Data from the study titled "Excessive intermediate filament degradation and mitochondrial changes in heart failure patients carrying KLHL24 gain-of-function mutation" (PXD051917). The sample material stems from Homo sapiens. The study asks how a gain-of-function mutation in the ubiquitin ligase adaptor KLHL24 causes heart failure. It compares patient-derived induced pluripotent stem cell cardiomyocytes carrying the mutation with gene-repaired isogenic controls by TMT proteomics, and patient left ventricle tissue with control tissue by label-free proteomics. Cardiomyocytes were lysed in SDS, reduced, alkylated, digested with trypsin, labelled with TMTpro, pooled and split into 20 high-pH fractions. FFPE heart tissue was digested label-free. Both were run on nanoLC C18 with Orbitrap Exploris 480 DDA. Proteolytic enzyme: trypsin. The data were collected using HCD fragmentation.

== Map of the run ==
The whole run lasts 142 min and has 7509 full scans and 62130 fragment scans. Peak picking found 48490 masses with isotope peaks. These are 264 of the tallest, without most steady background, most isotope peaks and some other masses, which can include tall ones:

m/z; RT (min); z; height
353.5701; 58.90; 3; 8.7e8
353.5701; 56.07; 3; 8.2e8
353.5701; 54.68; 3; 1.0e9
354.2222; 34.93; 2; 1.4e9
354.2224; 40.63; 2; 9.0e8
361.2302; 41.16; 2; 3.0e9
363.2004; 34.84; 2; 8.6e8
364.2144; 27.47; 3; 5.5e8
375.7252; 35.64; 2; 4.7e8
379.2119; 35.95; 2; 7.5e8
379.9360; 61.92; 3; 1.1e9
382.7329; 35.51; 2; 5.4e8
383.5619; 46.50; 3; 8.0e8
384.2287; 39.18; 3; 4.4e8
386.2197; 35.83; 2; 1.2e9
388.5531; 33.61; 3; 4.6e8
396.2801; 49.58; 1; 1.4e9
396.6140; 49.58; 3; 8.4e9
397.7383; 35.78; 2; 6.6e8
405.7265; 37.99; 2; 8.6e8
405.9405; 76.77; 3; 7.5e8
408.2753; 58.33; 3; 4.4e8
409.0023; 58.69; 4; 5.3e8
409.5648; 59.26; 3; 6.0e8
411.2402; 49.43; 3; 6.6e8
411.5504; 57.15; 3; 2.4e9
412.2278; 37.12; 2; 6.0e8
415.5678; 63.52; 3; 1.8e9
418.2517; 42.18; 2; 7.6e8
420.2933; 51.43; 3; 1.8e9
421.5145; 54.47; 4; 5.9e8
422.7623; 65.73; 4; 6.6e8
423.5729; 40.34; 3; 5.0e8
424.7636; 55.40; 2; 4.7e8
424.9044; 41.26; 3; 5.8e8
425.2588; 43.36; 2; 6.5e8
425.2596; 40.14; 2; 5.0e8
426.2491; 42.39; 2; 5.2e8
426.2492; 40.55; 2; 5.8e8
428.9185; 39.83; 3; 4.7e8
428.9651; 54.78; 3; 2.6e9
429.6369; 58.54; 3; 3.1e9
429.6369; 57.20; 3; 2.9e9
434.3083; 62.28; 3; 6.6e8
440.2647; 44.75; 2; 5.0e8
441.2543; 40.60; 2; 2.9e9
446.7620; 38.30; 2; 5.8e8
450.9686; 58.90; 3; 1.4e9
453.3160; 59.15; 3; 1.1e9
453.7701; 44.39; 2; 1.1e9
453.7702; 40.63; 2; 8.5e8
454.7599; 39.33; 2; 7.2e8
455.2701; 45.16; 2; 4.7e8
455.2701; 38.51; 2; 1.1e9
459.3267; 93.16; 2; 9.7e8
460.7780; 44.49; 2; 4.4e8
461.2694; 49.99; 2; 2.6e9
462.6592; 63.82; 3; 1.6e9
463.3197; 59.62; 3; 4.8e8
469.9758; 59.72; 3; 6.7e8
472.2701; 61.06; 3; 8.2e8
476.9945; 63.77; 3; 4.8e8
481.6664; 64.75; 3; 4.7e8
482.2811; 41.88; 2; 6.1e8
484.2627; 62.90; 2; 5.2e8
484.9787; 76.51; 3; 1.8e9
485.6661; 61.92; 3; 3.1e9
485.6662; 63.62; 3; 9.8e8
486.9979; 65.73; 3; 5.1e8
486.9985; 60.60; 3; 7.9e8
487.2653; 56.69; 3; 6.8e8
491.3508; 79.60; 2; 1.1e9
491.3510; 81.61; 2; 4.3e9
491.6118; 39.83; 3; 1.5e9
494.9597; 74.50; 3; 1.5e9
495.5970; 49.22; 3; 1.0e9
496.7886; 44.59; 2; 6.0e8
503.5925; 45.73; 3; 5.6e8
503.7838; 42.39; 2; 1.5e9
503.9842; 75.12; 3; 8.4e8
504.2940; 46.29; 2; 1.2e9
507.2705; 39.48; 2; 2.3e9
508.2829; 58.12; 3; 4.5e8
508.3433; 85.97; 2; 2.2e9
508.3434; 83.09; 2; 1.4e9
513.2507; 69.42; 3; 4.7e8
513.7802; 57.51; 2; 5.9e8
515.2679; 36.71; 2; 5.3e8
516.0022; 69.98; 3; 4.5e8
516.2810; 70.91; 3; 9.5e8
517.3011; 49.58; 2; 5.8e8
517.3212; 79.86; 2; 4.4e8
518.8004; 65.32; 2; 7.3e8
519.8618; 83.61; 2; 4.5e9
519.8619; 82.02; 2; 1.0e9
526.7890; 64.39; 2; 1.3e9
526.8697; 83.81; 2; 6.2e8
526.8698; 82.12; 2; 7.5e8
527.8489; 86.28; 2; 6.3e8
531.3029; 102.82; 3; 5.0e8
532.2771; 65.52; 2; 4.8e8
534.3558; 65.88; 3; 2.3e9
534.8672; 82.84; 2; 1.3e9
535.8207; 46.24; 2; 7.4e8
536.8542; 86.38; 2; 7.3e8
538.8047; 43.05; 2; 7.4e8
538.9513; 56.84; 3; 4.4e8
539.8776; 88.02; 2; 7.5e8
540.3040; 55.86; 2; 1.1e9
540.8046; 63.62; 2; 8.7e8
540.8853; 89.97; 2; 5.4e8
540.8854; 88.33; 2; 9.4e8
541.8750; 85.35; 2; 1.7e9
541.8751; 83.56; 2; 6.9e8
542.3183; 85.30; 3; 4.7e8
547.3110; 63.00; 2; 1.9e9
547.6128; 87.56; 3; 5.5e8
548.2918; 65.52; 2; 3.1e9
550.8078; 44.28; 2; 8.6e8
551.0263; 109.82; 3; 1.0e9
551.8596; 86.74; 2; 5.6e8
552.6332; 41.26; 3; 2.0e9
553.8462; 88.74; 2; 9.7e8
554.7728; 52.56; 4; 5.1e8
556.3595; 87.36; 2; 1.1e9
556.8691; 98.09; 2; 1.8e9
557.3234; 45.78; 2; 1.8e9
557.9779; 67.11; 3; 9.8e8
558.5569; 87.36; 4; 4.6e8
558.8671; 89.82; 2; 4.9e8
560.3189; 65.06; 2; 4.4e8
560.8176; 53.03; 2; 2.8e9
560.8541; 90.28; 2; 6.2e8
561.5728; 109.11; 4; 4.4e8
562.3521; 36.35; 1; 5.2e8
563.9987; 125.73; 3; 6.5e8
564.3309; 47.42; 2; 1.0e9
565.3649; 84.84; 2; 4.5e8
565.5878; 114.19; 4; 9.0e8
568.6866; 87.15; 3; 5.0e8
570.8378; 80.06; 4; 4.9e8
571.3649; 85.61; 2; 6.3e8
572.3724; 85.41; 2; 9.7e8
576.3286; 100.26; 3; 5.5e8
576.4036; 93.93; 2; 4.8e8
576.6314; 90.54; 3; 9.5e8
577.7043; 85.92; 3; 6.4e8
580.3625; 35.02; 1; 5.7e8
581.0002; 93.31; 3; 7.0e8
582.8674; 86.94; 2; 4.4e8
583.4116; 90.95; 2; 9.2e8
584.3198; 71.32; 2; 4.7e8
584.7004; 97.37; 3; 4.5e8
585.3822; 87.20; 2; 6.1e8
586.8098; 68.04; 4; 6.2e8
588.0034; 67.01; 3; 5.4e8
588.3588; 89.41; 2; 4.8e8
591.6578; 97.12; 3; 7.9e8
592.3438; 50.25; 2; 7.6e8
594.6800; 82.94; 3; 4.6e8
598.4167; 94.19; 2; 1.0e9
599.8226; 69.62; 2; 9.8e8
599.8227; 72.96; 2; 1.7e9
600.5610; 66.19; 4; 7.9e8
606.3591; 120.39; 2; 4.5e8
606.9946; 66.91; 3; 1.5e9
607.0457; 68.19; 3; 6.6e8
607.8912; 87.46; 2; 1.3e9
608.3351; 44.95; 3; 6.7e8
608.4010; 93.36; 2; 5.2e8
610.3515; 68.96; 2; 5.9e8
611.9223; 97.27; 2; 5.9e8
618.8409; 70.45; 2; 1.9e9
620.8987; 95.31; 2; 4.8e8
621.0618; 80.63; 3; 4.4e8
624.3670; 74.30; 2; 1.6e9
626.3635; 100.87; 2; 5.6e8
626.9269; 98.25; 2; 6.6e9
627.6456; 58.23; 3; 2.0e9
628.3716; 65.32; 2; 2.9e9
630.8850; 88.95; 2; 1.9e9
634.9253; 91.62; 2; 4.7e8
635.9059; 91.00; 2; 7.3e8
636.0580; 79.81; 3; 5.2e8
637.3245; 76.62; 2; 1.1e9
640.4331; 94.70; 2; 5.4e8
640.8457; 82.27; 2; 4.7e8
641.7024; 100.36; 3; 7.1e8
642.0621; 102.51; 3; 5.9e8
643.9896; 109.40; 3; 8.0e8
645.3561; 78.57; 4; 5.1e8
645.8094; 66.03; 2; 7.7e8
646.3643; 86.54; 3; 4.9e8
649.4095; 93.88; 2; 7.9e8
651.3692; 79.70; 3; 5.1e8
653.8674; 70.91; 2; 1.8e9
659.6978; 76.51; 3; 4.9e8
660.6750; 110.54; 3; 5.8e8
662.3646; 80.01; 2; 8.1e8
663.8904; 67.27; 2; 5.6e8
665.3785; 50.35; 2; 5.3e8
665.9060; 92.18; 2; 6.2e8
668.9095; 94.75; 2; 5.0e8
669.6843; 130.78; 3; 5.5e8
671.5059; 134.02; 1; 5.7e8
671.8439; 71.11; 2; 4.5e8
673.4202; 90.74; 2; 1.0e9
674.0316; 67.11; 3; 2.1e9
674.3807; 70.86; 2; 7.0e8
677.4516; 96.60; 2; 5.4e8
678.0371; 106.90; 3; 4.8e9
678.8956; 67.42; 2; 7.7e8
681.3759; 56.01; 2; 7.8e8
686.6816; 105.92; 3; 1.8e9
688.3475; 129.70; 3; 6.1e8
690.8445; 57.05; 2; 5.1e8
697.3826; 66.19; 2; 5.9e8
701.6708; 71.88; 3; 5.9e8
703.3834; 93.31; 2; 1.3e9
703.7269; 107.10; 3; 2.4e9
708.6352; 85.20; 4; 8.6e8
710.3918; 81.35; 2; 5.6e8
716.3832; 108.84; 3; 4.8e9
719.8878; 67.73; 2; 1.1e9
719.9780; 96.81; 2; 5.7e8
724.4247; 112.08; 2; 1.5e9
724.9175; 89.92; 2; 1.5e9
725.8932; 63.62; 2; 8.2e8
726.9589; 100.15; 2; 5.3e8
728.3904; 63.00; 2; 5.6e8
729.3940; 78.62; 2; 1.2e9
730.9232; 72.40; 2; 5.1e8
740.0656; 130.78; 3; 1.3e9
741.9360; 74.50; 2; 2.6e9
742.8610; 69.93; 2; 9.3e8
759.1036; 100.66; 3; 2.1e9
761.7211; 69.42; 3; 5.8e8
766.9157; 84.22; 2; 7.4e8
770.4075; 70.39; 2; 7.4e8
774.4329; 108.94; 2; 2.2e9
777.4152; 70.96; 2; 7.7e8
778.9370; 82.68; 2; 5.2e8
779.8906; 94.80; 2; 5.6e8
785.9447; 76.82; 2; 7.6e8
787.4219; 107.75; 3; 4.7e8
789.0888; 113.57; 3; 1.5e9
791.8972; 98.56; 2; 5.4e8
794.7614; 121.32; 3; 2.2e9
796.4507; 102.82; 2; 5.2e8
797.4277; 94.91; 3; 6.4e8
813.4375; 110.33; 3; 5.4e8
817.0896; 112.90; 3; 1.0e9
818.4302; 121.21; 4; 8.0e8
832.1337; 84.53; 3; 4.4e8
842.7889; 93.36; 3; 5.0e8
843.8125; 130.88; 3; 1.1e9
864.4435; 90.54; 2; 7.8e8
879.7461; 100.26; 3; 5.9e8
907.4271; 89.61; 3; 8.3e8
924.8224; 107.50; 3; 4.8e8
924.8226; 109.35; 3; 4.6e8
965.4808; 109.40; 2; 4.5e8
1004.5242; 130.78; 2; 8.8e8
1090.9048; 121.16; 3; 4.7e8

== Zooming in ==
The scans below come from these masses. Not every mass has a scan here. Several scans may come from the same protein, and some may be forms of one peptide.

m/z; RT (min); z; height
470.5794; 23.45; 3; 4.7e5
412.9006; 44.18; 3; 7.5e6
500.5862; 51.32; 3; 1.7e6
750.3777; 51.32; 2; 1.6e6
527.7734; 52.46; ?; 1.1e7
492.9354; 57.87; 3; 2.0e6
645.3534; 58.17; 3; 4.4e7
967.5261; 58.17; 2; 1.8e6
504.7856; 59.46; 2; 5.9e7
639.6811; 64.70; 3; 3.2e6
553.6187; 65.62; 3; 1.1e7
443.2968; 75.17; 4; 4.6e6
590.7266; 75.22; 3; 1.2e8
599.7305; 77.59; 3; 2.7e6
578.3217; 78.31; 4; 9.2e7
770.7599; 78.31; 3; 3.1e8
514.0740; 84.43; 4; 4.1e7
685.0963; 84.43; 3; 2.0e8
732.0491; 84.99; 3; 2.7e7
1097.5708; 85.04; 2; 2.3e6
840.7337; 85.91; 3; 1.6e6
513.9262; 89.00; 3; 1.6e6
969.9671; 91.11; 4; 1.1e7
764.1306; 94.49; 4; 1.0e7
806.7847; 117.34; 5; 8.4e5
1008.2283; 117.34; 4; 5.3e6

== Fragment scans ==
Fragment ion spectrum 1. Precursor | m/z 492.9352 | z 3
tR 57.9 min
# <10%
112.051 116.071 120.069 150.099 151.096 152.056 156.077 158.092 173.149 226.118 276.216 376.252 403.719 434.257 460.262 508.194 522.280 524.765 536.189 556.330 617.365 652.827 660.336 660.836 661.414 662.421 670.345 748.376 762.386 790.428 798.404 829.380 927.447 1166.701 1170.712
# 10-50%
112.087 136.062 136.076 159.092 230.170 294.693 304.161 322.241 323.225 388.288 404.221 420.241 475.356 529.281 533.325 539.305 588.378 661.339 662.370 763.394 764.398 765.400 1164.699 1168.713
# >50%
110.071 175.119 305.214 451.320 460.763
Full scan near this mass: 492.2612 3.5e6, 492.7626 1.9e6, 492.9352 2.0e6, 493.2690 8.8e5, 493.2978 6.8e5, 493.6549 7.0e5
Peaks accounted for:
m/z 112.087: imm R-NH3
m/z 158.092: y1-NH3
m/z 175.119: y1
m/z 305.214: whole tag
m/z 420.241: b1
m/z 529.281: y8++
m/z 533.325: b2
m/z 539.305: y4-NH3
m/z 556.330: y4
m/z 662.370: b3
m/z 670.345: y5-NH3
m/z 790.428: b4
m/z 798.404: y6-NH3
m/z 927.447: y7-NH3
Suggested sequence: [+304.2071]-DLEQMPQRR
Confidence: confident
Alternatives: none close
From: Protein IWS1 homolog (IWS1, Q96ST2)

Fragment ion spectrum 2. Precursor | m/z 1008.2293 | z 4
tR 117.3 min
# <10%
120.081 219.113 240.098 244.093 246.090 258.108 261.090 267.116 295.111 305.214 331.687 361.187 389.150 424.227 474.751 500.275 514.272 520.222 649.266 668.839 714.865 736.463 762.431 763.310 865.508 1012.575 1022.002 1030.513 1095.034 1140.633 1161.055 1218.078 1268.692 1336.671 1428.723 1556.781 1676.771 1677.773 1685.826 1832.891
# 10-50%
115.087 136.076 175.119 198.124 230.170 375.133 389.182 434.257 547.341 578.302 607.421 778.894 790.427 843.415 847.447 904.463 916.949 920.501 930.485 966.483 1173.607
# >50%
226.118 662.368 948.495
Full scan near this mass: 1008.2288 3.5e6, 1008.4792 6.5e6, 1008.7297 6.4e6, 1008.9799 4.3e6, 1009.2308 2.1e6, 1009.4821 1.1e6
Peaks accounted for:
m/z 120.081: imm F
m/z 136.076: imm Y
m/z 175.119: y1
m/z 198.124: internal PQ-CO
m/z 226.118: internal PQ
m/z 240.098: internal EQ-H2O
m/z 244.093: internal DQ
m/z 246.090: internal NM
m/z 258.108: internal EQ
m/z 261.090: internal ME
m/z 267.116: internal YM-CO
m/z 295.111: internal YM
m/z 305.214: whole tag
m/z 375.133: internal MEN
m/z 389.150: internal MEQ
m/z 389.182: internal PQY
m/z 434.257: b1
m/z 520.222: internal PQYM
m/z 547.341: b2
m/z 607.421: y2
m/z 649.266: internal PQYME
m/z 662.368: b3
m/z 714.865: y8++
m/z 736.463: y3
m/z 762.431: a4
m/z 763.310: internal PQYMEN
m/z 778.894: y9++
m/z 790.427: b4
m/z 843.415: y10++
m/z 847.447: b5
m/z 865.508: y4
m/z 916.949: y11++
m/z 920.501: a6
m/z 930.485: b6-H2O
m/z 948.495: b6
m/z 966.483: y12++
m/z 1012.575: y5
m/z 1022.002: y13-NH3++
m/z 1030.513: y13++
m/z 1095.034: y14++
m/z 1140.633: y6
m/z 1173.607: b8
m/z 1268.692: y7
m/z 1336.671: b9
m/z 1428.723: y8
m/z 1556.781: y9
m/z 1685.826: y10
m/z 1832.891: y11
Suggested sequence: [+304.2071]-ELDQGTPQYMENMEQVFEQC[+57.0215]QQFEEK[+304.2071]R
Confidence: confident
Alternatives: none close
From: Protein kinase C and casein kinase substrate in neurons protein 2 (PACSIN2, Q9UNF0)

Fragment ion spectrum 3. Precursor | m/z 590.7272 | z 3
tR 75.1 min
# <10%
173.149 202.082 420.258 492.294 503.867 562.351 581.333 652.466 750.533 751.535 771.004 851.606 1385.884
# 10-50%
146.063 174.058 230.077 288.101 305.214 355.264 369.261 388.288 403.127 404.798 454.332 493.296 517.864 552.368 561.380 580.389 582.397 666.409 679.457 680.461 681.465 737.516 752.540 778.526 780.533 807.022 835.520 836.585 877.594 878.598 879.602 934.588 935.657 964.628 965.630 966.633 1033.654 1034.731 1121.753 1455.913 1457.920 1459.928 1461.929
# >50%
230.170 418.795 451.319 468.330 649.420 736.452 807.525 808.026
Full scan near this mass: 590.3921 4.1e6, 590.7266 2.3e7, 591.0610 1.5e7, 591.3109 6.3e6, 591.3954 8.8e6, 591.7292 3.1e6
Peaks accounted for:
m/z 305.214: whole tag
m/z 369.261: b1++
m/z 418.795: b2++
m/z 451.319: y1
m/z 468.330: b3++
m/z 517.864: b4++
m/z 552.368: y2
m/z 561.380: b5++
m/z 649.420: y3
m/z 736.452: y4
m/z 737.516: b1
m/z 835.520: y5
m/z 836.585: b2
m/z 934.588: y6
m/z 935.657: b3
m/z 1033.654: y7
m/z 1121.753: b5
Suggested sequence: [+304.2071]-K[+304.2071]VVVSPTK[+304.2071]
Confidence: confident
Alternatives: none close
From: Nucleolin (NCL, P19338)

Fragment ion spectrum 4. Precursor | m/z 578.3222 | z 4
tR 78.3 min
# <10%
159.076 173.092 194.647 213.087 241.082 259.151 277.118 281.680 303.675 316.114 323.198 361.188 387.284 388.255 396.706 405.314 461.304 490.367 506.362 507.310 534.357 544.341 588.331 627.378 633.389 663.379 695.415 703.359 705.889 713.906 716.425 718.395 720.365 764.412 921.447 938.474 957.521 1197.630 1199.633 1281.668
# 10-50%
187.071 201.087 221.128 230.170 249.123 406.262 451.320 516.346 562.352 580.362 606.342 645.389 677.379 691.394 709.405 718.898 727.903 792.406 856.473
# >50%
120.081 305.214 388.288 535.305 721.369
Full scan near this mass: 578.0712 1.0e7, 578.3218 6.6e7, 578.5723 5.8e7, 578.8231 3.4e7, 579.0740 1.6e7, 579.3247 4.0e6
Peaks accounted for:
m/z 120.081: imm F
m/z 159.076: internal AD-CO
m/z 173.092: internal EA-CO
m/z 187.071: internal AD
m/z 201.087: internal EA
m/z 221.128: internal TF-CO
m/z 249.123: internal TF
m/z 277.118: internal FE
m/z 281.680: y2-H2O++
m/z 305.214: whole tag
m/z 316.114: internal EAD
m/z 406.262: b1
m/z 451.320: y1
m/z 506.362: internal K[+304.2071]T-CO
m/z 507.310: a2
m/z 516.346: internal K[+304.2071]T-H2O
m/z 534.357: internal K[+304.2071]T
m/z 535.305: b2
m/z 562.352: y2-H2O
m/z 580.362: y2
m/z 588.331: b3-H2O
m/z 606.342: b3
m/z 633.389: internal AEK[+304.2071]
m/z 677.379: b7++
m/z 691.394: y3-H2O
m/z 695.415: y6++
m/z 703.359: b4-H2O
m/z 709.405: y3
m/z 718.898: b8-H2O++
m/z 721.369: b4
m/z 727.903: b8++
m/z 764.412: a5
m/z 792.406: b5
m/z 856.473: y4
m/z 921.447: b6
m/z 957.521: y5
Suggested sequence: [+304.2071]-TEADAEK[+304.2071]TFEEK[+304.2071]
Confidence: confident
Alternatives: none close
From: Nucleolin (NCL, P19338)

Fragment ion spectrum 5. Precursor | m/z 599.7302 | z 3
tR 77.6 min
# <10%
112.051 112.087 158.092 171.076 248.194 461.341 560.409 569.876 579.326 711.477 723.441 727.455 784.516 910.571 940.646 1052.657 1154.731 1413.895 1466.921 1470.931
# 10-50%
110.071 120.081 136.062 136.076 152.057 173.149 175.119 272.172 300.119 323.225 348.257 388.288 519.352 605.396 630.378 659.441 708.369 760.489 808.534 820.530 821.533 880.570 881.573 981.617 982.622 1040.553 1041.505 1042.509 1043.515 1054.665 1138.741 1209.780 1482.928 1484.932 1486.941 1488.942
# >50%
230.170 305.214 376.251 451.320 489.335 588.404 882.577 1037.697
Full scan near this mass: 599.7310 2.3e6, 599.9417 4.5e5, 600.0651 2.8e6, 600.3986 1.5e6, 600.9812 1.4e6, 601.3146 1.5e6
Peaks accounted for:
m/z 305.214: whole tag
m/z 348.257: a1
m/z 376.251: b1
m/z 451.320: y1
m/z 461.341: a2
m/z 489.335: b2
m/z 519.352: y4++
m/z 560.409: a3
m/z 569.876: y5++
m/z 588.404: b3
m/z 605.396: y6++
m/z 659.441: b4
m/z 711.477: y8++
m/z 760.489: b5
m/z 940.646: y3
m/z 1037.697: y4
m/z 1138.741: y5
m/z 1209.780: y6
Suggested sequence: [+304.2071]-ALVATPGK[+304.2071]K[+304.2071]
Confidence: confident
Alternatives: none close
From: Nucleolin (NCL, P19338)

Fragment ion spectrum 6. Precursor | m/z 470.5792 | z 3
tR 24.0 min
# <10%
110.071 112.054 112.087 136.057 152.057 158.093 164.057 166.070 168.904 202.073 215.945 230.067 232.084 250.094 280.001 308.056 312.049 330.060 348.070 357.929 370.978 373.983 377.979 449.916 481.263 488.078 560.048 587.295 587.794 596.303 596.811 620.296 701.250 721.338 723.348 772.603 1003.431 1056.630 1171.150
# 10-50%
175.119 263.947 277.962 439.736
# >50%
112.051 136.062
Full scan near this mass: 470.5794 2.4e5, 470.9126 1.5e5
Peaks accounted for: no ion series assigned
Suggested sequence: no reliable match

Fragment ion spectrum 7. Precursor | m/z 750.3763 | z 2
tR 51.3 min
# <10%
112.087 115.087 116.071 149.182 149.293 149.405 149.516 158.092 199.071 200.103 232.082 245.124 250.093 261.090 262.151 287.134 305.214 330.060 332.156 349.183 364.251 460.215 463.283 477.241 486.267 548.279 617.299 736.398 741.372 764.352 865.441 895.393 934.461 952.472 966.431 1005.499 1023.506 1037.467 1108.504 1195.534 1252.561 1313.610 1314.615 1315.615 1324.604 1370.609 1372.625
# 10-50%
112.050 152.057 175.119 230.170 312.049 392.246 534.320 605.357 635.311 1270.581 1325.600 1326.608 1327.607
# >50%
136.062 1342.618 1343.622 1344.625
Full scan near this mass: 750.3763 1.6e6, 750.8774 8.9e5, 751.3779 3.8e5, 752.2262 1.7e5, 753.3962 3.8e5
Peaks accounted for:
m/z 112.087: imm R-NH3
m/z 158.092: y1-NH3
m/z 175.119: y1
m/z 245.124: y2-NH3
m/z 262.151: y2
m/z 287.134: internal SAQ
m/z 305.214: whole tag
m/z 332.156: y3-NH3
m/z 349.183: y3
m/z 364.251: a1
m/z 392.246: b1
m/z 460.215: y4-NH3
m/z 463.283: b2
m/z 477.241: y4
m/z 534.320: b3
m/z 548.279: y5
m/z 605.357: b4
m/z 617.299: y6-H2O
m/z 635.311: y6
m/z 736.398: b5
m/z 741.372: parent-H2O++
m/z 764.352: y7
m/z 865.441: b6
m/z 895.393: y8
m/z 934.461: b7-H2O
m/z 952.472: b7
m/z 966.431: y9
m/z 1005.499: b8-H2O
m/z 1023.506: b8
m/z 1037.467: y10
m/z 1108.504: y11
Suggested sequence: [+304.2071]-SAAAMESAQSSR
Confidence: confident
Alternatives: none close
From: DNA-binding protein RFX5 (RFX5, P48382)

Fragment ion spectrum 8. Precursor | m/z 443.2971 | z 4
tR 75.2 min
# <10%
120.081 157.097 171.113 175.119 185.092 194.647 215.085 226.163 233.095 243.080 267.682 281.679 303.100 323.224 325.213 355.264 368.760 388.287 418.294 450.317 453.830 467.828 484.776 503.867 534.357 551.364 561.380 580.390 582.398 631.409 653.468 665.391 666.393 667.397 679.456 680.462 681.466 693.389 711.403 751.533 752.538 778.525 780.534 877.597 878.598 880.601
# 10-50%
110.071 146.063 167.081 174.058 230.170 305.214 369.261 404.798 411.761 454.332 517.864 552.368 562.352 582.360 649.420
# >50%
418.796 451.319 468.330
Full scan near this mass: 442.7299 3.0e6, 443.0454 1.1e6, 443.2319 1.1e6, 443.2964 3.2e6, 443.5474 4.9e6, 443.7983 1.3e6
Same neutral mass as scan 3, at another charge and at about the same time. Recurring here: scan 3's b1++, b2++, b3++, b4++, b5++, y1, y2 and y3.
Peaks accounted for:
m/z 157.097: internal SP-CO
m/z 167.081: internal SP-H2O
m/z 185.092: internal SP
m/z 226.163: y1++
m/z 267.682: y2-H2O++
m/z 305.214: whole tag
m/z 325.213: y3++
m/z 369.261: b1++
m/z 418.796: b2++
m/z 451.319: y1
m/z 468.330: b3++
m/z 517.864: b4++
m/z 534.357: y2-H2O
m/z 552.368: y2
m/z 561.380: b5++
m/z 631.409: y3-H2O
m/z 649.420: y3
Suggested sequence: [+304.2071]-K[+304.2071]VVVSPTK[+304.2071]
Confidence: confident
Alternatives: none close
From: Nucleolin (NCL, P19338)

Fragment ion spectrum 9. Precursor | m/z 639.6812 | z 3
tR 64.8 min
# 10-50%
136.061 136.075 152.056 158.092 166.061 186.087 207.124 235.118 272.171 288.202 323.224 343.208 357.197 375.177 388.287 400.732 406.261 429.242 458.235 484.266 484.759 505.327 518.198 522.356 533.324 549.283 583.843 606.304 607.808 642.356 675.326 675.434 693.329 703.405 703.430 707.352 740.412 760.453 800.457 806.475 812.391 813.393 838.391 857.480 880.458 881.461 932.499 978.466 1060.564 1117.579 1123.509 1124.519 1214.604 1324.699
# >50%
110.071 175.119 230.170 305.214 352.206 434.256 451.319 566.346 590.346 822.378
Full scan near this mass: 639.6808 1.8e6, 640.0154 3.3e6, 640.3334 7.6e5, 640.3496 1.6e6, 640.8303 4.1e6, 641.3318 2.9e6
Peaks accounted for:
m/z 110.071: imm H
m/z 158.092: internal QG-CO
m/z 186.087: internal QG
m/z 207.124: internal PH-CO
m/z 235.118: internal PH
m/z 305.214: whole tag
m/z 352.206: y3++
m/z 400.732: y4++
m/z 406.261: a1
m/z 429.242: y5++
m/z 434.256: b1
m/z 451.319: y1
m/z 484.266: y6-H2O++
m/z 484.759: y6-NH3++
m/z 505.327: a2
m/z 533.324: b2
m/z 566.346: y2
m/z 590.346: b3
m/z 607.808: y9++
m/z 675.434: a4
m/z 703.405: y3
m/z 703.430: b4
m/z 760.453: b5
m/z 800.457: y4
m/z 857.480: y5
m/z 932.499: b7
m/z 1060.564: b8
m/z 1117.579: b9
m/z 1214.604: y9
Suggested sequence: [+304.2071]-EVGIGGDQGPHDK[+304.2071]
Confidence: confident
Alternatives: none close
From: DNA-binding protein RFX5 (RFX5, P48382)

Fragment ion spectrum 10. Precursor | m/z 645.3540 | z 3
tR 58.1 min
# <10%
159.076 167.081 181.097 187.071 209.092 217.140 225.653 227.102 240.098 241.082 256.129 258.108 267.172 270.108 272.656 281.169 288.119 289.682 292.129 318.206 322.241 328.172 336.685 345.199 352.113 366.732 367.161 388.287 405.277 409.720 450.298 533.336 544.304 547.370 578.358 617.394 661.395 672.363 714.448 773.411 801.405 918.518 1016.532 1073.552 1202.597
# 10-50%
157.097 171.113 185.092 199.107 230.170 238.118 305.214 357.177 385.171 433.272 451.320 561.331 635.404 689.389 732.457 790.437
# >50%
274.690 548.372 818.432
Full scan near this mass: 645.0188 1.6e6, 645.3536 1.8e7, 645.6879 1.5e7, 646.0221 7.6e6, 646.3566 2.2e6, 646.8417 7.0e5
Peaks accounted for:
m/z 157.097: internal PS-CO
m/z 159.076: internal TG
m/z 167.081: internal PS-H2O
m/z 171.113: internal PT-CO
m/z 181.097: internal PT-H2O
m/z 185.092: internal PS
m/z 187.071: internal GE
m/z 199.107: internal PT
m/z 209.092: internal EP-H2O
m/z 227.102: internal EP
m/z 238.118: internal PTG-H2O
m/z 240.098: internal QE-H2O
m/z 256.129: internal PTG
m/z 258.108: internal QE
m/z 270.108: internal TGE-H2O
m/z 274.690: y2++
m/z 288.119: internal TGE
m/z 305.214: whole tag
m/z 318.206: y3++
m/z 366.732: y4++
m/z 385.171: internal EPTG
m/z 405.277: a1
m/z 433.272: b1
m/z 451.320: y1
m/z 533.336: a2
m/z 544.304: b2-NH3
m/z 548.372: y2
m/z 561.331: b2
m/z 617.394: y3-H2O
m/z 635.404: y3
m/z 661.395: a3
m/z 672.363: b3-NH3
m/z 689.389: b3
m/z 714.448: y4-H2O
m/z 732.457: y4
m/z 790.437: a4
m/z 801.405: b4-NH3
m/z 818.432: b4
m/z 918.518: y6
m/z 1016.532: b6
m/z 1073.552: b7
m/z 1202.597: b8
Suggested sequence: [+304.2071]-QQQEPTGEPSPK[+304.2071]
Confidence: confident
Alternatives: none close
From: High mobility group protein HMGI-C (HMGA2, P52926)

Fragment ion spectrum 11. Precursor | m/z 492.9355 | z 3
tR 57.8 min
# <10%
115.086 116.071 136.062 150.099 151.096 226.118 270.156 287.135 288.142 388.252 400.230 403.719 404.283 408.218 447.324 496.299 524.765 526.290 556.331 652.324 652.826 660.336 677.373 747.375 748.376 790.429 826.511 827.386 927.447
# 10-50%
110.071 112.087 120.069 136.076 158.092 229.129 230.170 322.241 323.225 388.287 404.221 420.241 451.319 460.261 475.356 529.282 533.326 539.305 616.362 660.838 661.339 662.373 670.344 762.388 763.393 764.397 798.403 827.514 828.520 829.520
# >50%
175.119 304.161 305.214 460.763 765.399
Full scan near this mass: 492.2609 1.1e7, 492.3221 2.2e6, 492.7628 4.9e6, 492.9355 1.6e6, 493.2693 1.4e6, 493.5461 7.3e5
Same precursor as scan 1 and at about the same time. Recurring here: scan 1's b1, b2, b3, b4, y1, y4 and y8++.
Peaks accounted for:
m/z 112.087: imm R-NH3
m/z 158.092: y1-NH3
m/z 175.119: y1
m/z 270.156: y4-NH3++
m/z 305.214: whole tag
m/z 408.218: y6++
m/z 420.241: b1
m/z 529.282: y8++
m/z 533.326: b2
m/z 539.305: y4-NH3
m/z 556.331: y4
m/z 662.373: b3
m/z 670.344: y5-NH3
m/z 790.429: b4
m/z 798.403: y6-NH3
m/z 927.447: y7-NH3
Suggested sequence: [+304.2071]-DLEQMPQRR
Confidence: confident
Alternatives: none close
From: Protein IWS1 homolog (IWS1, Q96ST2)

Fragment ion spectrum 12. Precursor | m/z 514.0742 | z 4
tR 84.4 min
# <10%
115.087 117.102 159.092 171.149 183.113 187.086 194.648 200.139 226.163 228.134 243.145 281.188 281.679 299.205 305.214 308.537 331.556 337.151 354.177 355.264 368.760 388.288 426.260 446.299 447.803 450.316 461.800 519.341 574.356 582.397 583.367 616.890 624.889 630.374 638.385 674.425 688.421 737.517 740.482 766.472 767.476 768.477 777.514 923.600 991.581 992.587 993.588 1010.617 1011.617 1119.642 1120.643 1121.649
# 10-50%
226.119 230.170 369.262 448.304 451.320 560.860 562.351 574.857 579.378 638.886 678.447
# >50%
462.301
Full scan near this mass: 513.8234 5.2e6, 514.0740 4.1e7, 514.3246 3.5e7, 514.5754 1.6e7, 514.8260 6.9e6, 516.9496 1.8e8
Peaks accounted for:
m/z 159.092: imm W
m/z 200.139: internal QV-CO
m/z 226.119: internal PQ
m/z 226.163: y1++
m/z 228.134: internal QV
m/z 281.679: y2-NH3++
m/z 305.214: whole tag
m/z 354.177: internal PQQ
m/z 369.262: b1++
m/z 451.320: y1
m/z 462.301: b2++
m/z 562.351: y2-NH3
m/z 574.857: b4++
m/z 579.378: y2
m/z 630.374: b5-NH3++
m/z 638.886: b5++
m/z 678.447: y3
m/z 688.421: b6++
m/z 737.517: b1
m/z 777.514: y4
m/z 923.600: b2
Suggested sequence: [+304.2071]-K[+304.2071]WPQQVVQK[+304.2071]
Confidence: confident
Alternatives: none close
From: High mobility group protein HMGI-C (HMGA2, P52926)

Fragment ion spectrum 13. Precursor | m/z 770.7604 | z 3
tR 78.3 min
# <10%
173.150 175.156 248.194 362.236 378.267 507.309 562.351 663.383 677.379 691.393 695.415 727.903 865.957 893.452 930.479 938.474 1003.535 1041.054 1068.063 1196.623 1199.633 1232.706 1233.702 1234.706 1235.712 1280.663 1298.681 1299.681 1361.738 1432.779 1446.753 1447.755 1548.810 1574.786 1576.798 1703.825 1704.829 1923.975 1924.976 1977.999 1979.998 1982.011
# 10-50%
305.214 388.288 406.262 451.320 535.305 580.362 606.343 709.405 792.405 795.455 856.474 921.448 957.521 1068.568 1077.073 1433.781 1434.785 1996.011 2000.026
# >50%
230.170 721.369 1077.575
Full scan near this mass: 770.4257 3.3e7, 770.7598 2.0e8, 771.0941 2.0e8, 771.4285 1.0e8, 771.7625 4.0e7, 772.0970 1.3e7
Same neutral mass as scan 4, in a different charge state and at about the same time. Recurring here: that scan's b7++, b8++, y1, y2, y3, y4, y5 and y6++.
Peaks accounted for:
m/z 305.214: whole tag
m/z 378.267: a1
m/z 406.262: b1
m/z 451.320: y1
m/z 507.309: a2
m/z 535.305: b2
m/z 562.351: y2-H2O
m/z 580.362: y2
m/z 606.343: b3
m/z 677.379: b7++
m/z 691.393: y3-H2O
m/z 695.415: y6++
m/z 709.405: y3
m/z 721.369: b4
m/z 727.903: b8++
m/z 792.405: b5
m/z 795.455: y8++
m/z 856.474: y4
m/z 865.957: b10++
m/z 893.452: a6
m/z 921.448: b6
m/z 930.479: b11++
m/z 957.521: y5
Suggested sequence: [+304.2071]-TEADAEK[+304.2071]TFEEK[+304.2071]
Confidence: confident
Alternatives: none close
From: Nucleolin (NCL, P19338)

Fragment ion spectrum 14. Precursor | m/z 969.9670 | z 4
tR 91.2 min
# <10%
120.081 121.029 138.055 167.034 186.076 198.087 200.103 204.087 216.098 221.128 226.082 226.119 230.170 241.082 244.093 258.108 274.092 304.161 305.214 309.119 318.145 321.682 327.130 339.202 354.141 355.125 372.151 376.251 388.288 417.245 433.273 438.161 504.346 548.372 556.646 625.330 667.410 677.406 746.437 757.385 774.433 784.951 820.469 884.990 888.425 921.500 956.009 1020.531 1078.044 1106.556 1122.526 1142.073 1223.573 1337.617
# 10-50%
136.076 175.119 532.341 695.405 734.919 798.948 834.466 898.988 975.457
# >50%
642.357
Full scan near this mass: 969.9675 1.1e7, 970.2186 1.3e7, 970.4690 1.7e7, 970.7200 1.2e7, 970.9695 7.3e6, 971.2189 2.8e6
Peaks accounted for:
m/z 120.081: imm F
m/z 136.076: imm Y
m/z 175.119: y1
m/z 198.087: internal NT-H2O
m/z 200.103: internal QA
m/z 216.098: internal NT
m/z 226.119: internal PQ
m/z 244.093: internal DQ
m/z 258.108: internal QE
m/z 304.161: y2
m/z 305.214: whole tag
m/z 321.682: y5++
m/z 339.202: internal PQL
m/z 354.141: internal QEN-H2O
m/z 372.151: internal QEN
m/z 376.251: b1
m/z 417.245: y3
m/z 433.273: b2
m/z 504.346: a3
m/z 532.341: b3
m/z 625.330: y5-NH3
m/z 642.357: y5
m/z 667.410: a4
m/z 677.406: b7++
m/z 695.405: b4
m/z 734.919: b8++
m/z 757.385: y6
m/z 774.433: internal PEK[+304.2071]D
m/z 798.948: b9++
m/z 834.466: b10++
m/z 888.425: y7
m/z 898.988: b11++
m/z 921.500: b6
m/z 956.009: b12++
m/z 975.457: y8
m/z 1020.531: b13++
m/z 1078.044: b14++
m/z 1106.556: b15++
m/z 1122.526: y9
m/z 1142.073: b16++
m/z 1223.573: y10
m/z 1337.617: y11
Suggested sequence: [+304.2071]-AGVYPEK[+304.2071]DQAENEDGAQENTFSMDPQLER
Confidence: confident
Alternatives: none close
From: Dynamin-2 (DNM2, P50570)

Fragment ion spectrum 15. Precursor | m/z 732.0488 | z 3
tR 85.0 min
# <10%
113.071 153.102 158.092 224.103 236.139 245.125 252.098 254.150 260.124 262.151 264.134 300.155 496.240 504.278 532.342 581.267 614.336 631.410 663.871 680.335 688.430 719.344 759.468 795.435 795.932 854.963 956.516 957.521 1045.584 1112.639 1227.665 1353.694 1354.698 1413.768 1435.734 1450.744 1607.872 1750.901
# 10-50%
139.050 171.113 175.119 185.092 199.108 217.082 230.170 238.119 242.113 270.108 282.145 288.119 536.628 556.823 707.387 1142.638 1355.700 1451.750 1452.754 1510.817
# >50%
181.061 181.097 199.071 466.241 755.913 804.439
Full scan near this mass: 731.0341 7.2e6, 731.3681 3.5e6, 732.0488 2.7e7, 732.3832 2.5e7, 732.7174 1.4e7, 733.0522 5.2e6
Peaks accounted for:
m/z 158.092: y1-NH3
m/z 171.113: internal PT-CO
m/z 175.119: y1
m/z 181.097: internal PT-H2O
m/z 185.092: internal PS
m/z 199.071: b2-H2O
m/z 199.108: internal PT
m/z 217.082: b2
m/z 245.125: y2-NH3
m/z 260.124: a3
m/z 262.151: y2
m/z 264.134: internal PPS-H2O
m/z 270.108: b3-H2O
m/z 282.145: internal PPS
m/z 288.119: b3
m/z 300.155: internal PTT
m/z 466.241: y4
m/z 496.240: internal PPSVD
m/z 556.823: y7++
m/z 581.267: y5
m/z 614.336: y8++
m/z 663.871: y9++
m/z 680.335: y6
m/z 707.387: y10++
m/z 755.913: y11++
m/z 795.435: y12-H2O++
m/z 795.932: y12-NH3++
m/z 804.439: y12++
m/z 854.963: y13++
m/z 1112.639: y7
m/z 1227.665: y8
m/z 1413.768: y10
m/z 1510.817: y11
m/z 1607.872: y12
Suggested sequence: [+42.0106]-SSAPTTPPSVDK[+304.2071]VDGFSR
Confidence: confident
Alternatives: none close
From: Serine/threonine-protein phosphatase 2A 56 kDa regulatory subunit epsilon isoform (PPP2R5E, Q16537)

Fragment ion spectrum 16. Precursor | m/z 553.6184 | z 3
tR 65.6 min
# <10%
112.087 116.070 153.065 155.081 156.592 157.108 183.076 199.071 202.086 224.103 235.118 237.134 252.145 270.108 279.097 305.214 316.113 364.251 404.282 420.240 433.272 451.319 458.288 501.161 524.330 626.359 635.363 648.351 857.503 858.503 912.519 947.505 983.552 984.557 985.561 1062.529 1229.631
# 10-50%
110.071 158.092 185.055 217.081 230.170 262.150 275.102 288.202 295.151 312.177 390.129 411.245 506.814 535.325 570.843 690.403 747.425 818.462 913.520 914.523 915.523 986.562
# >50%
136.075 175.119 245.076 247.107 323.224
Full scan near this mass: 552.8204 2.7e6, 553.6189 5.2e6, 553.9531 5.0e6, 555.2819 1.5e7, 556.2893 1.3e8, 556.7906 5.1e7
Peaks accounted for: no ion series assigned
Suggested sequence: none found

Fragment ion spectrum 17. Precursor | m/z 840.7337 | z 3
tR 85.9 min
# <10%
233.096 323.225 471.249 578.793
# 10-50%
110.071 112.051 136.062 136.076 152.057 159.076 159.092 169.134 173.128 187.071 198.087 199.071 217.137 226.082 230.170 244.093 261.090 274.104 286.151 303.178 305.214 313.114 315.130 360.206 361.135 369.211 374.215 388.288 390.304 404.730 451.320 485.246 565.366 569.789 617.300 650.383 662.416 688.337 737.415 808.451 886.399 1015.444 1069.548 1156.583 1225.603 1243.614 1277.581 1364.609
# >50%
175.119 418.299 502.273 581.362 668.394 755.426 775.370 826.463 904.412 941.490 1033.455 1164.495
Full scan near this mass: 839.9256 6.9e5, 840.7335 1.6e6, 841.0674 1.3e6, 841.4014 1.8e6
Peaks accounted for:
m/z 136.076: imm Y
m/z 159.076: internal SA
m/z 175.119: y1
m/z 187.071: internal AD
m/z 233.096: internal ME-CO
m/z 244.093: internal DQ
m/z 261.090: internal ME
m/z 274.104: internal SAD
m/z 286.151: y2-NH3
m/z 303.178: y2
m/z 305.214: whole tag
m/z 315.130: internal ADQ
m/z 361.135: internal SSAD
m/z 374.215: y3
m/z 390.304: a1
m/z 418.299: b1
m/z 485.246: y4-NH3
m/z 502.273: y4
m/z 581.362: b2
m/z 617.300: y5
m/z 650.383: b3-H2O
m/z 668.394: b3
m/z 688.337: y6
m/z 737.415: b4-H2O
m/z 755.426: b4
m/z 775.370: y7
m/z 808.451: b5-H2O
m/z 826.463: b5
m/z 886.399: y8-H2O
m/z 904.412: y8
m/z 941.490: b6
m/z 1015.444: y9-H2O
m/z 1033.455: y9
m/z 1069.548: b7
m/z 1156.583: b8
m/z 1164.495: y10
m/z 1225.603: b9-H2O
m/z 1243.614: b9
m/z 1277.581: y11
m/z 1364.609: y12
Suggested sequence: [+304.2071]-LYSSADQSSLMEESADQAQR
Confidence: confident
Alternatives: none close
From: Dynamin-2 (DNM2, P50570)

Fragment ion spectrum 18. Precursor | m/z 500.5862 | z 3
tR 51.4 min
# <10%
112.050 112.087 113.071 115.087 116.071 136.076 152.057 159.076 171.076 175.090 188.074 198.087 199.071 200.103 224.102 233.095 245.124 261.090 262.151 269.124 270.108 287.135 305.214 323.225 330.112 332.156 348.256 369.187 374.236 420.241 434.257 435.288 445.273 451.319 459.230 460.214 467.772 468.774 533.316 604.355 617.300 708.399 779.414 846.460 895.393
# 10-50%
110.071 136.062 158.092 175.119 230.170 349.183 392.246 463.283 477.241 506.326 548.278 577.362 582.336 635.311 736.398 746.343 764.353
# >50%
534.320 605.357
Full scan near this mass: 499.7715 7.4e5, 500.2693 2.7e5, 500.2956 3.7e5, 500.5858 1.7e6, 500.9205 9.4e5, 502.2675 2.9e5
Same neutral mass as scan 7, in a different charge state and at about the same time. The peaks in common include scan 7's y1, y2, y3, y4, y5, y6, y7 and y8.
Peaks accounted for:
m/z 112.087: imm R-NH3
m/z 158.092: y1-NH3
m/z 159.076: internal SA
m/z 175.119: y1
m/z 200.103: internal AQ
m/z 233.095: internal ME-CO
m/z 245.124: y2-NH3
m/z 261.090: internal ME
m/z 262.151: y2
m/z 269.124: internal SAQ-H2O
m/z 287.135: internal SAQ
m/z 305.214: whole tag
m/z 332.156: y3-NH3
m/z 349.183: y3
m/z 392.246: b1
m/z 435.288: a2
m/z 445.273: b2-H2O
m/z 459.230: y4-H2O
m/z 460.214: y4-NH3
m/z 463.283: b2
m/z 477.241: y4
m/z 506.326: a3
m/z 534.320: b3
m/z 548.278: y5
m/z 577.362: a4
m/z 605.357: b4
m/z 617.300: y6-H2O
m/z 635.311: y6
m/z 708.399: a5
m/z 736.398: b5
m/z 746.343: y7-H2O
m/z 764.353: y7
m/z 895.393: y8
Suggested sequence: [+304.2071]-SAAAMESAQSSR
Confidence: confident
Alternatives: none close
From: DNA-binding protein RFX5 (RFX5, P48382)

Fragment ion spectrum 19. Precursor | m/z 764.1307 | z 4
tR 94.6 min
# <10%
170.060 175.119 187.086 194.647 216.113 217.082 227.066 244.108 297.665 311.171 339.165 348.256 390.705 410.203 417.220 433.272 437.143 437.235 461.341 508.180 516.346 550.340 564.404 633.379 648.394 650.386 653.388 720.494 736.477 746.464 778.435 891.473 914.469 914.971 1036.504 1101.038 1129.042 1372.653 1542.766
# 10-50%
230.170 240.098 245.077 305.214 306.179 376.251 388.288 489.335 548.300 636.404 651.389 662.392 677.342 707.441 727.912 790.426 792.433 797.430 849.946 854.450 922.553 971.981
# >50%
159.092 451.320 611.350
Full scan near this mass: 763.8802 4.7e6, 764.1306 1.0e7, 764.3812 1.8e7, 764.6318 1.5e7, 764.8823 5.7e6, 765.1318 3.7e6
Peaks accounted for:
m/z 159.092: imm W
m/z 216.113: internal GW-CO
m/z 217.082: internal DE-CO
m/z 227.066: internal DE-H2O
m/z 244.108: internal GW
m/z 245.077: internal DE
m/z 297.665: y2-NH3++
m/z 305.214: whole tag
m/z 306.179: y2++
m/z 348.256: a1
m/z 376.251: b1
m/z 390.705: y3-NH3++
m/z 433.272: b2
m/z 451.320: y1
m/z 548.300: b3
m/z 611.350: y2
m/z 653.388: b7-H2O++
m/z 662.392: b7++
m/z 677.342: b4
m/z 727.912: b8++
m/z 790.426: b5
m/z 792.433: b9++
m/z 797.430: y3
m/z 849.946: b10++
m/z 854.450: y4
m/z 891.473: b6
m/z 914.469: b11++
m/z 914.971: b11++ M+1
m/z 971.981: b12++
m/z 1036.504: b13++
m/z 1129.042: b15++
Suggested sequence: [+304.2071]-AGDELTK[+304.2071]MEDEDEQGWC[+57.0215]K[+304.2071]
Confidence: confident
Alternatives: none close
From: Protein kinase C and casein kinase substrate in neurons protein 2 (PACSIN2, Q9UNF0)

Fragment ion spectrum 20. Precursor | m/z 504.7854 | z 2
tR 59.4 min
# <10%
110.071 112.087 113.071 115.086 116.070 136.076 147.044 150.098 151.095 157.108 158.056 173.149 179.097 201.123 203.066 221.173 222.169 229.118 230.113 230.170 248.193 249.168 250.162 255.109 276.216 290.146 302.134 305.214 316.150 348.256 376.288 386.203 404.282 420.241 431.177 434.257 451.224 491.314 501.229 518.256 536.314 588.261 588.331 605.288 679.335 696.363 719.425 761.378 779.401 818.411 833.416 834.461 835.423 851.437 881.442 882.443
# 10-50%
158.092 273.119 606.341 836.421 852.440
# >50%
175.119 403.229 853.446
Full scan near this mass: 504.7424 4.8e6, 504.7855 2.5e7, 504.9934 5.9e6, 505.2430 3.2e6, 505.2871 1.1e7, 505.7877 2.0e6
Peaks accounted for: no ion series assigned
Suggested sequence: no confident match

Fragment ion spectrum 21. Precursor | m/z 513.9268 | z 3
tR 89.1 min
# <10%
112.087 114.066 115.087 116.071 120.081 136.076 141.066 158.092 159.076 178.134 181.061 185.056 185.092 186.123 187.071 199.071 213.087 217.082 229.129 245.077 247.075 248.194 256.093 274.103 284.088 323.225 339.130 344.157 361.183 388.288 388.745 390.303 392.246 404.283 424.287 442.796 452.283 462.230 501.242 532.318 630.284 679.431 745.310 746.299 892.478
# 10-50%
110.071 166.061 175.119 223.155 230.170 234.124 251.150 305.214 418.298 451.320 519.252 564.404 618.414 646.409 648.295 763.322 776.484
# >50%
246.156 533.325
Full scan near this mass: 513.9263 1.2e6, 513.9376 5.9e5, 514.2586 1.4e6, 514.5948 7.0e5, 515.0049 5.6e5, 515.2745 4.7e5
Peaks accounted for:
m/z 112.087: imm R-NH3
m/z 141.066: internal GT-H2O
m/z 158.092: y1-NH3
m/z 159.076: internal GT
m/z 175.119: y1
m/z 187.071: internal EG
m/z 199.071: internal TD-H2O
m/z 217.082: internal TD
m/z 229.129: y2-NH3
m/z 245.077: internal DE
m/z 246.156: y2
m/z 247.075: internal MD
m/z 256.093: internal GTD-H2O
m/z 274.103: internal GTD
m/z 305.214: whole tag
m/z 344.157: y3-NH3
m/z 361.183: y3
m/z 390.303: a1
m/z 418.298: b1
m/z 462.230: y4
m/z 501.242: y5-H2O
m/z 519.252: y5
m/z 533.325: b2
m/z 618.414: a3
m/z 630.284: y6-H2O
m/z 646.409: b3
m/z 648.295: y6
m/z 745.310: y7-H2O
m/z 746.299: y7-NH3
m/z 763.322: y7
m/z 892.478: b5
Suggested sequence: [+304.2071]-LDLMDEGTDAR
Confidence: confident
Alternatives: none close
From: Dynamin-2 (DNM2, P50570) (or a close relative)

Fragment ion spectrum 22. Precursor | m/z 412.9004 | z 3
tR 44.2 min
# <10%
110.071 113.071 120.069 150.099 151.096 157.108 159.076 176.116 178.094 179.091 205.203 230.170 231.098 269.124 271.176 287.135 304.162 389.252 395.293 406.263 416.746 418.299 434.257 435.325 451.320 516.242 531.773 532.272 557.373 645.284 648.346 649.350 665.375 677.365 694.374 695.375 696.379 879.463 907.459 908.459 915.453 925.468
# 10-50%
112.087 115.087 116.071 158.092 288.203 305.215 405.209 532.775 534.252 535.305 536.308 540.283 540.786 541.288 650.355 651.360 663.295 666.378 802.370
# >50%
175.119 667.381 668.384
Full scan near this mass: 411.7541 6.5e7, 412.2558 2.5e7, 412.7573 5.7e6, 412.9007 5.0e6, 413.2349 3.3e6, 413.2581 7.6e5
Peaks accounted for:
m/z 112.087: imm R-NH3
m/z 157.108: y1-H2O
m/z 158.092: y1-NH3
m/z 175.119: y1
m/z 287.135: y2-NH3
m/z 304.162: y2
m/z 305.215: whole tag
m/z 405.209: y3
m/z 416.746: b4++
m/z 418.299: b1
m/z 516.242: y4-H2O
m/z 534.252: y4
m/z 557.373: b2-NH3
m/z 645.284: y5-H2O
m/z 663.295: y5
m/z 802.370: y6-NH3
Suggested sequence: [+304.2071]-LREETER
Confidence: confident
Alternatives: none close
From: Dynamin-2 (DNM2, P50570) (or a close relative)

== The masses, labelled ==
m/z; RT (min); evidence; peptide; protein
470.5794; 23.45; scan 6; unlabelled; -
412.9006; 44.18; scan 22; [+304.2071]-LREETER; DNM2 (or a close relative)
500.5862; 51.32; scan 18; [+304.2071]-SAAAMESAQSSR; RFX5
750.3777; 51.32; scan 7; [+304.2071]-SAAAMESAQSSR; RFX5
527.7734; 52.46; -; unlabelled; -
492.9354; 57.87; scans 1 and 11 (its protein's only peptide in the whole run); [+304.2071]-DLEQMPQRR; IWS1 (rests on one peptide)
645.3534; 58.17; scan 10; [+304.2071]-QQQEPTGEPSPK[+304.2071]; HMGA2
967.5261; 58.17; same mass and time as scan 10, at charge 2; [+304.2071]-QQQEPTGEPSPK[+304.2071]; HMGA2
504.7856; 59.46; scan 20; unlabelled; -
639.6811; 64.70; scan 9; [+304.2071]-EVGIGGDQGPHDK[+304.2071]; RFX5
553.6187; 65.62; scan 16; unlabelled; -
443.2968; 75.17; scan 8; [+304.2071]-K[+304.2071]VVVSPTK[+304.2071]; NCL
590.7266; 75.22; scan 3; [+304.2071]-K[+304.2071]VVVSPTK[+304.2071]; NCL
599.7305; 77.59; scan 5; [+304.2071]-ALVATPGK[+304.2071]K[+304.2071]; NCL
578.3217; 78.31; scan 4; [+304.2071]-TEADAEK[+304.2071]TFEEK[+304.2071]; NCL
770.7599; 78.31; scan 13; [+304.2071]-TEADAEK[+304.2071]TFEEK[+304.2071]; NCL
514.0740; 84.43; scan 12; [+304.2071]-K[+304.2071]WPQQVVQK[+304.2071]; HMGA2
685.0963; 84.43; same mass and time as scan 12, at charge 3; [+304.2071]-K[+304.2071]WPQQVVQK[+304.2071]; HMGA2
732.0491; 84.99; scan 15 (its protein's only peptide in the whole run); [+42.0106]-SSAPTTPPSVDK[+304.2071]VDGFSR; PPP2R5E (rests on one peptide)
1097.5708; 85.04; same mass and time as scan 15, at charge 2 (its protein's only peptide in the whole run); [+42.0106]-SSAPTTPPSVDK[+304.2071]VDGFSR; PPP2R5E (rests on one peptide)
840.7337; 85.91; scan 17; [+304.2071]-LYSSADQSSLMEESADQAQR; DNM2
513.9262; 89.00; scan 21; [+304.2071]-LDLMDEGTDAR; DNM2 (or a close relative)
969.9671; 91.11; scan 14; [+304.2071]-AGVYPEK[+304.2071]DQAENEDGAQENTFSMDPQLER; DNM2
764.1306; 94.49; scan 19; [+304.2071]-AGDELTK[+304.2071]MEDEDEQGWC[+57.0215]K[+304.2071]; PACSIN2
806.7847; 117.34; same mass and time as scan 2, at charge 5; [+304.2071]-ELDQGTPQYMENMEQVFEQC[+57.0215]QQFEEK[+304.2071]R; PACSIN2
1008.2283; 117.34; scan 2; [+304.2071]-ELDQGTPQYMENMEQVFEQC[+57.0215]QQFEEK[+304.2071]R; PACSIN2

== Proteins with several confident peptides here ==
- Scans 2 and 19: 2 peptides of Protein kinase C and casein kinase substrate in neurons protein 2 (PACSIN2, Q9UNF0). These scans cover residues 214-240 and 449-466 of its 486 residues.
- Scans 3, 4, 5, 8 and 13: 3 peptides of Nucleolin (NCL, P19338). These scans cover residues 63-70, 117-125 and 438-449 of its 710 residues.
- Scans 7, 9 and 18: 2 peptides of DNA-binding protein RFX5 (RFX5, P48382). These scans cover residues 416-428 and 486-497 of its 616 residues.
- Scans 10 and 12: 2 peptides of High mobility group protein HMGI-C (HMGA2, P52926). These scans cover residues 35-46 and 82-90 of its 109 residues.
- Scans 14, 17, 21 and 22: 4 peptides of Dynamin-2 (DNM2, P50570). These scans cover residues 207-217, 452-458, 623-651 and 699-718 of its 870 residues. 2 of the peptides could also come from a close relative.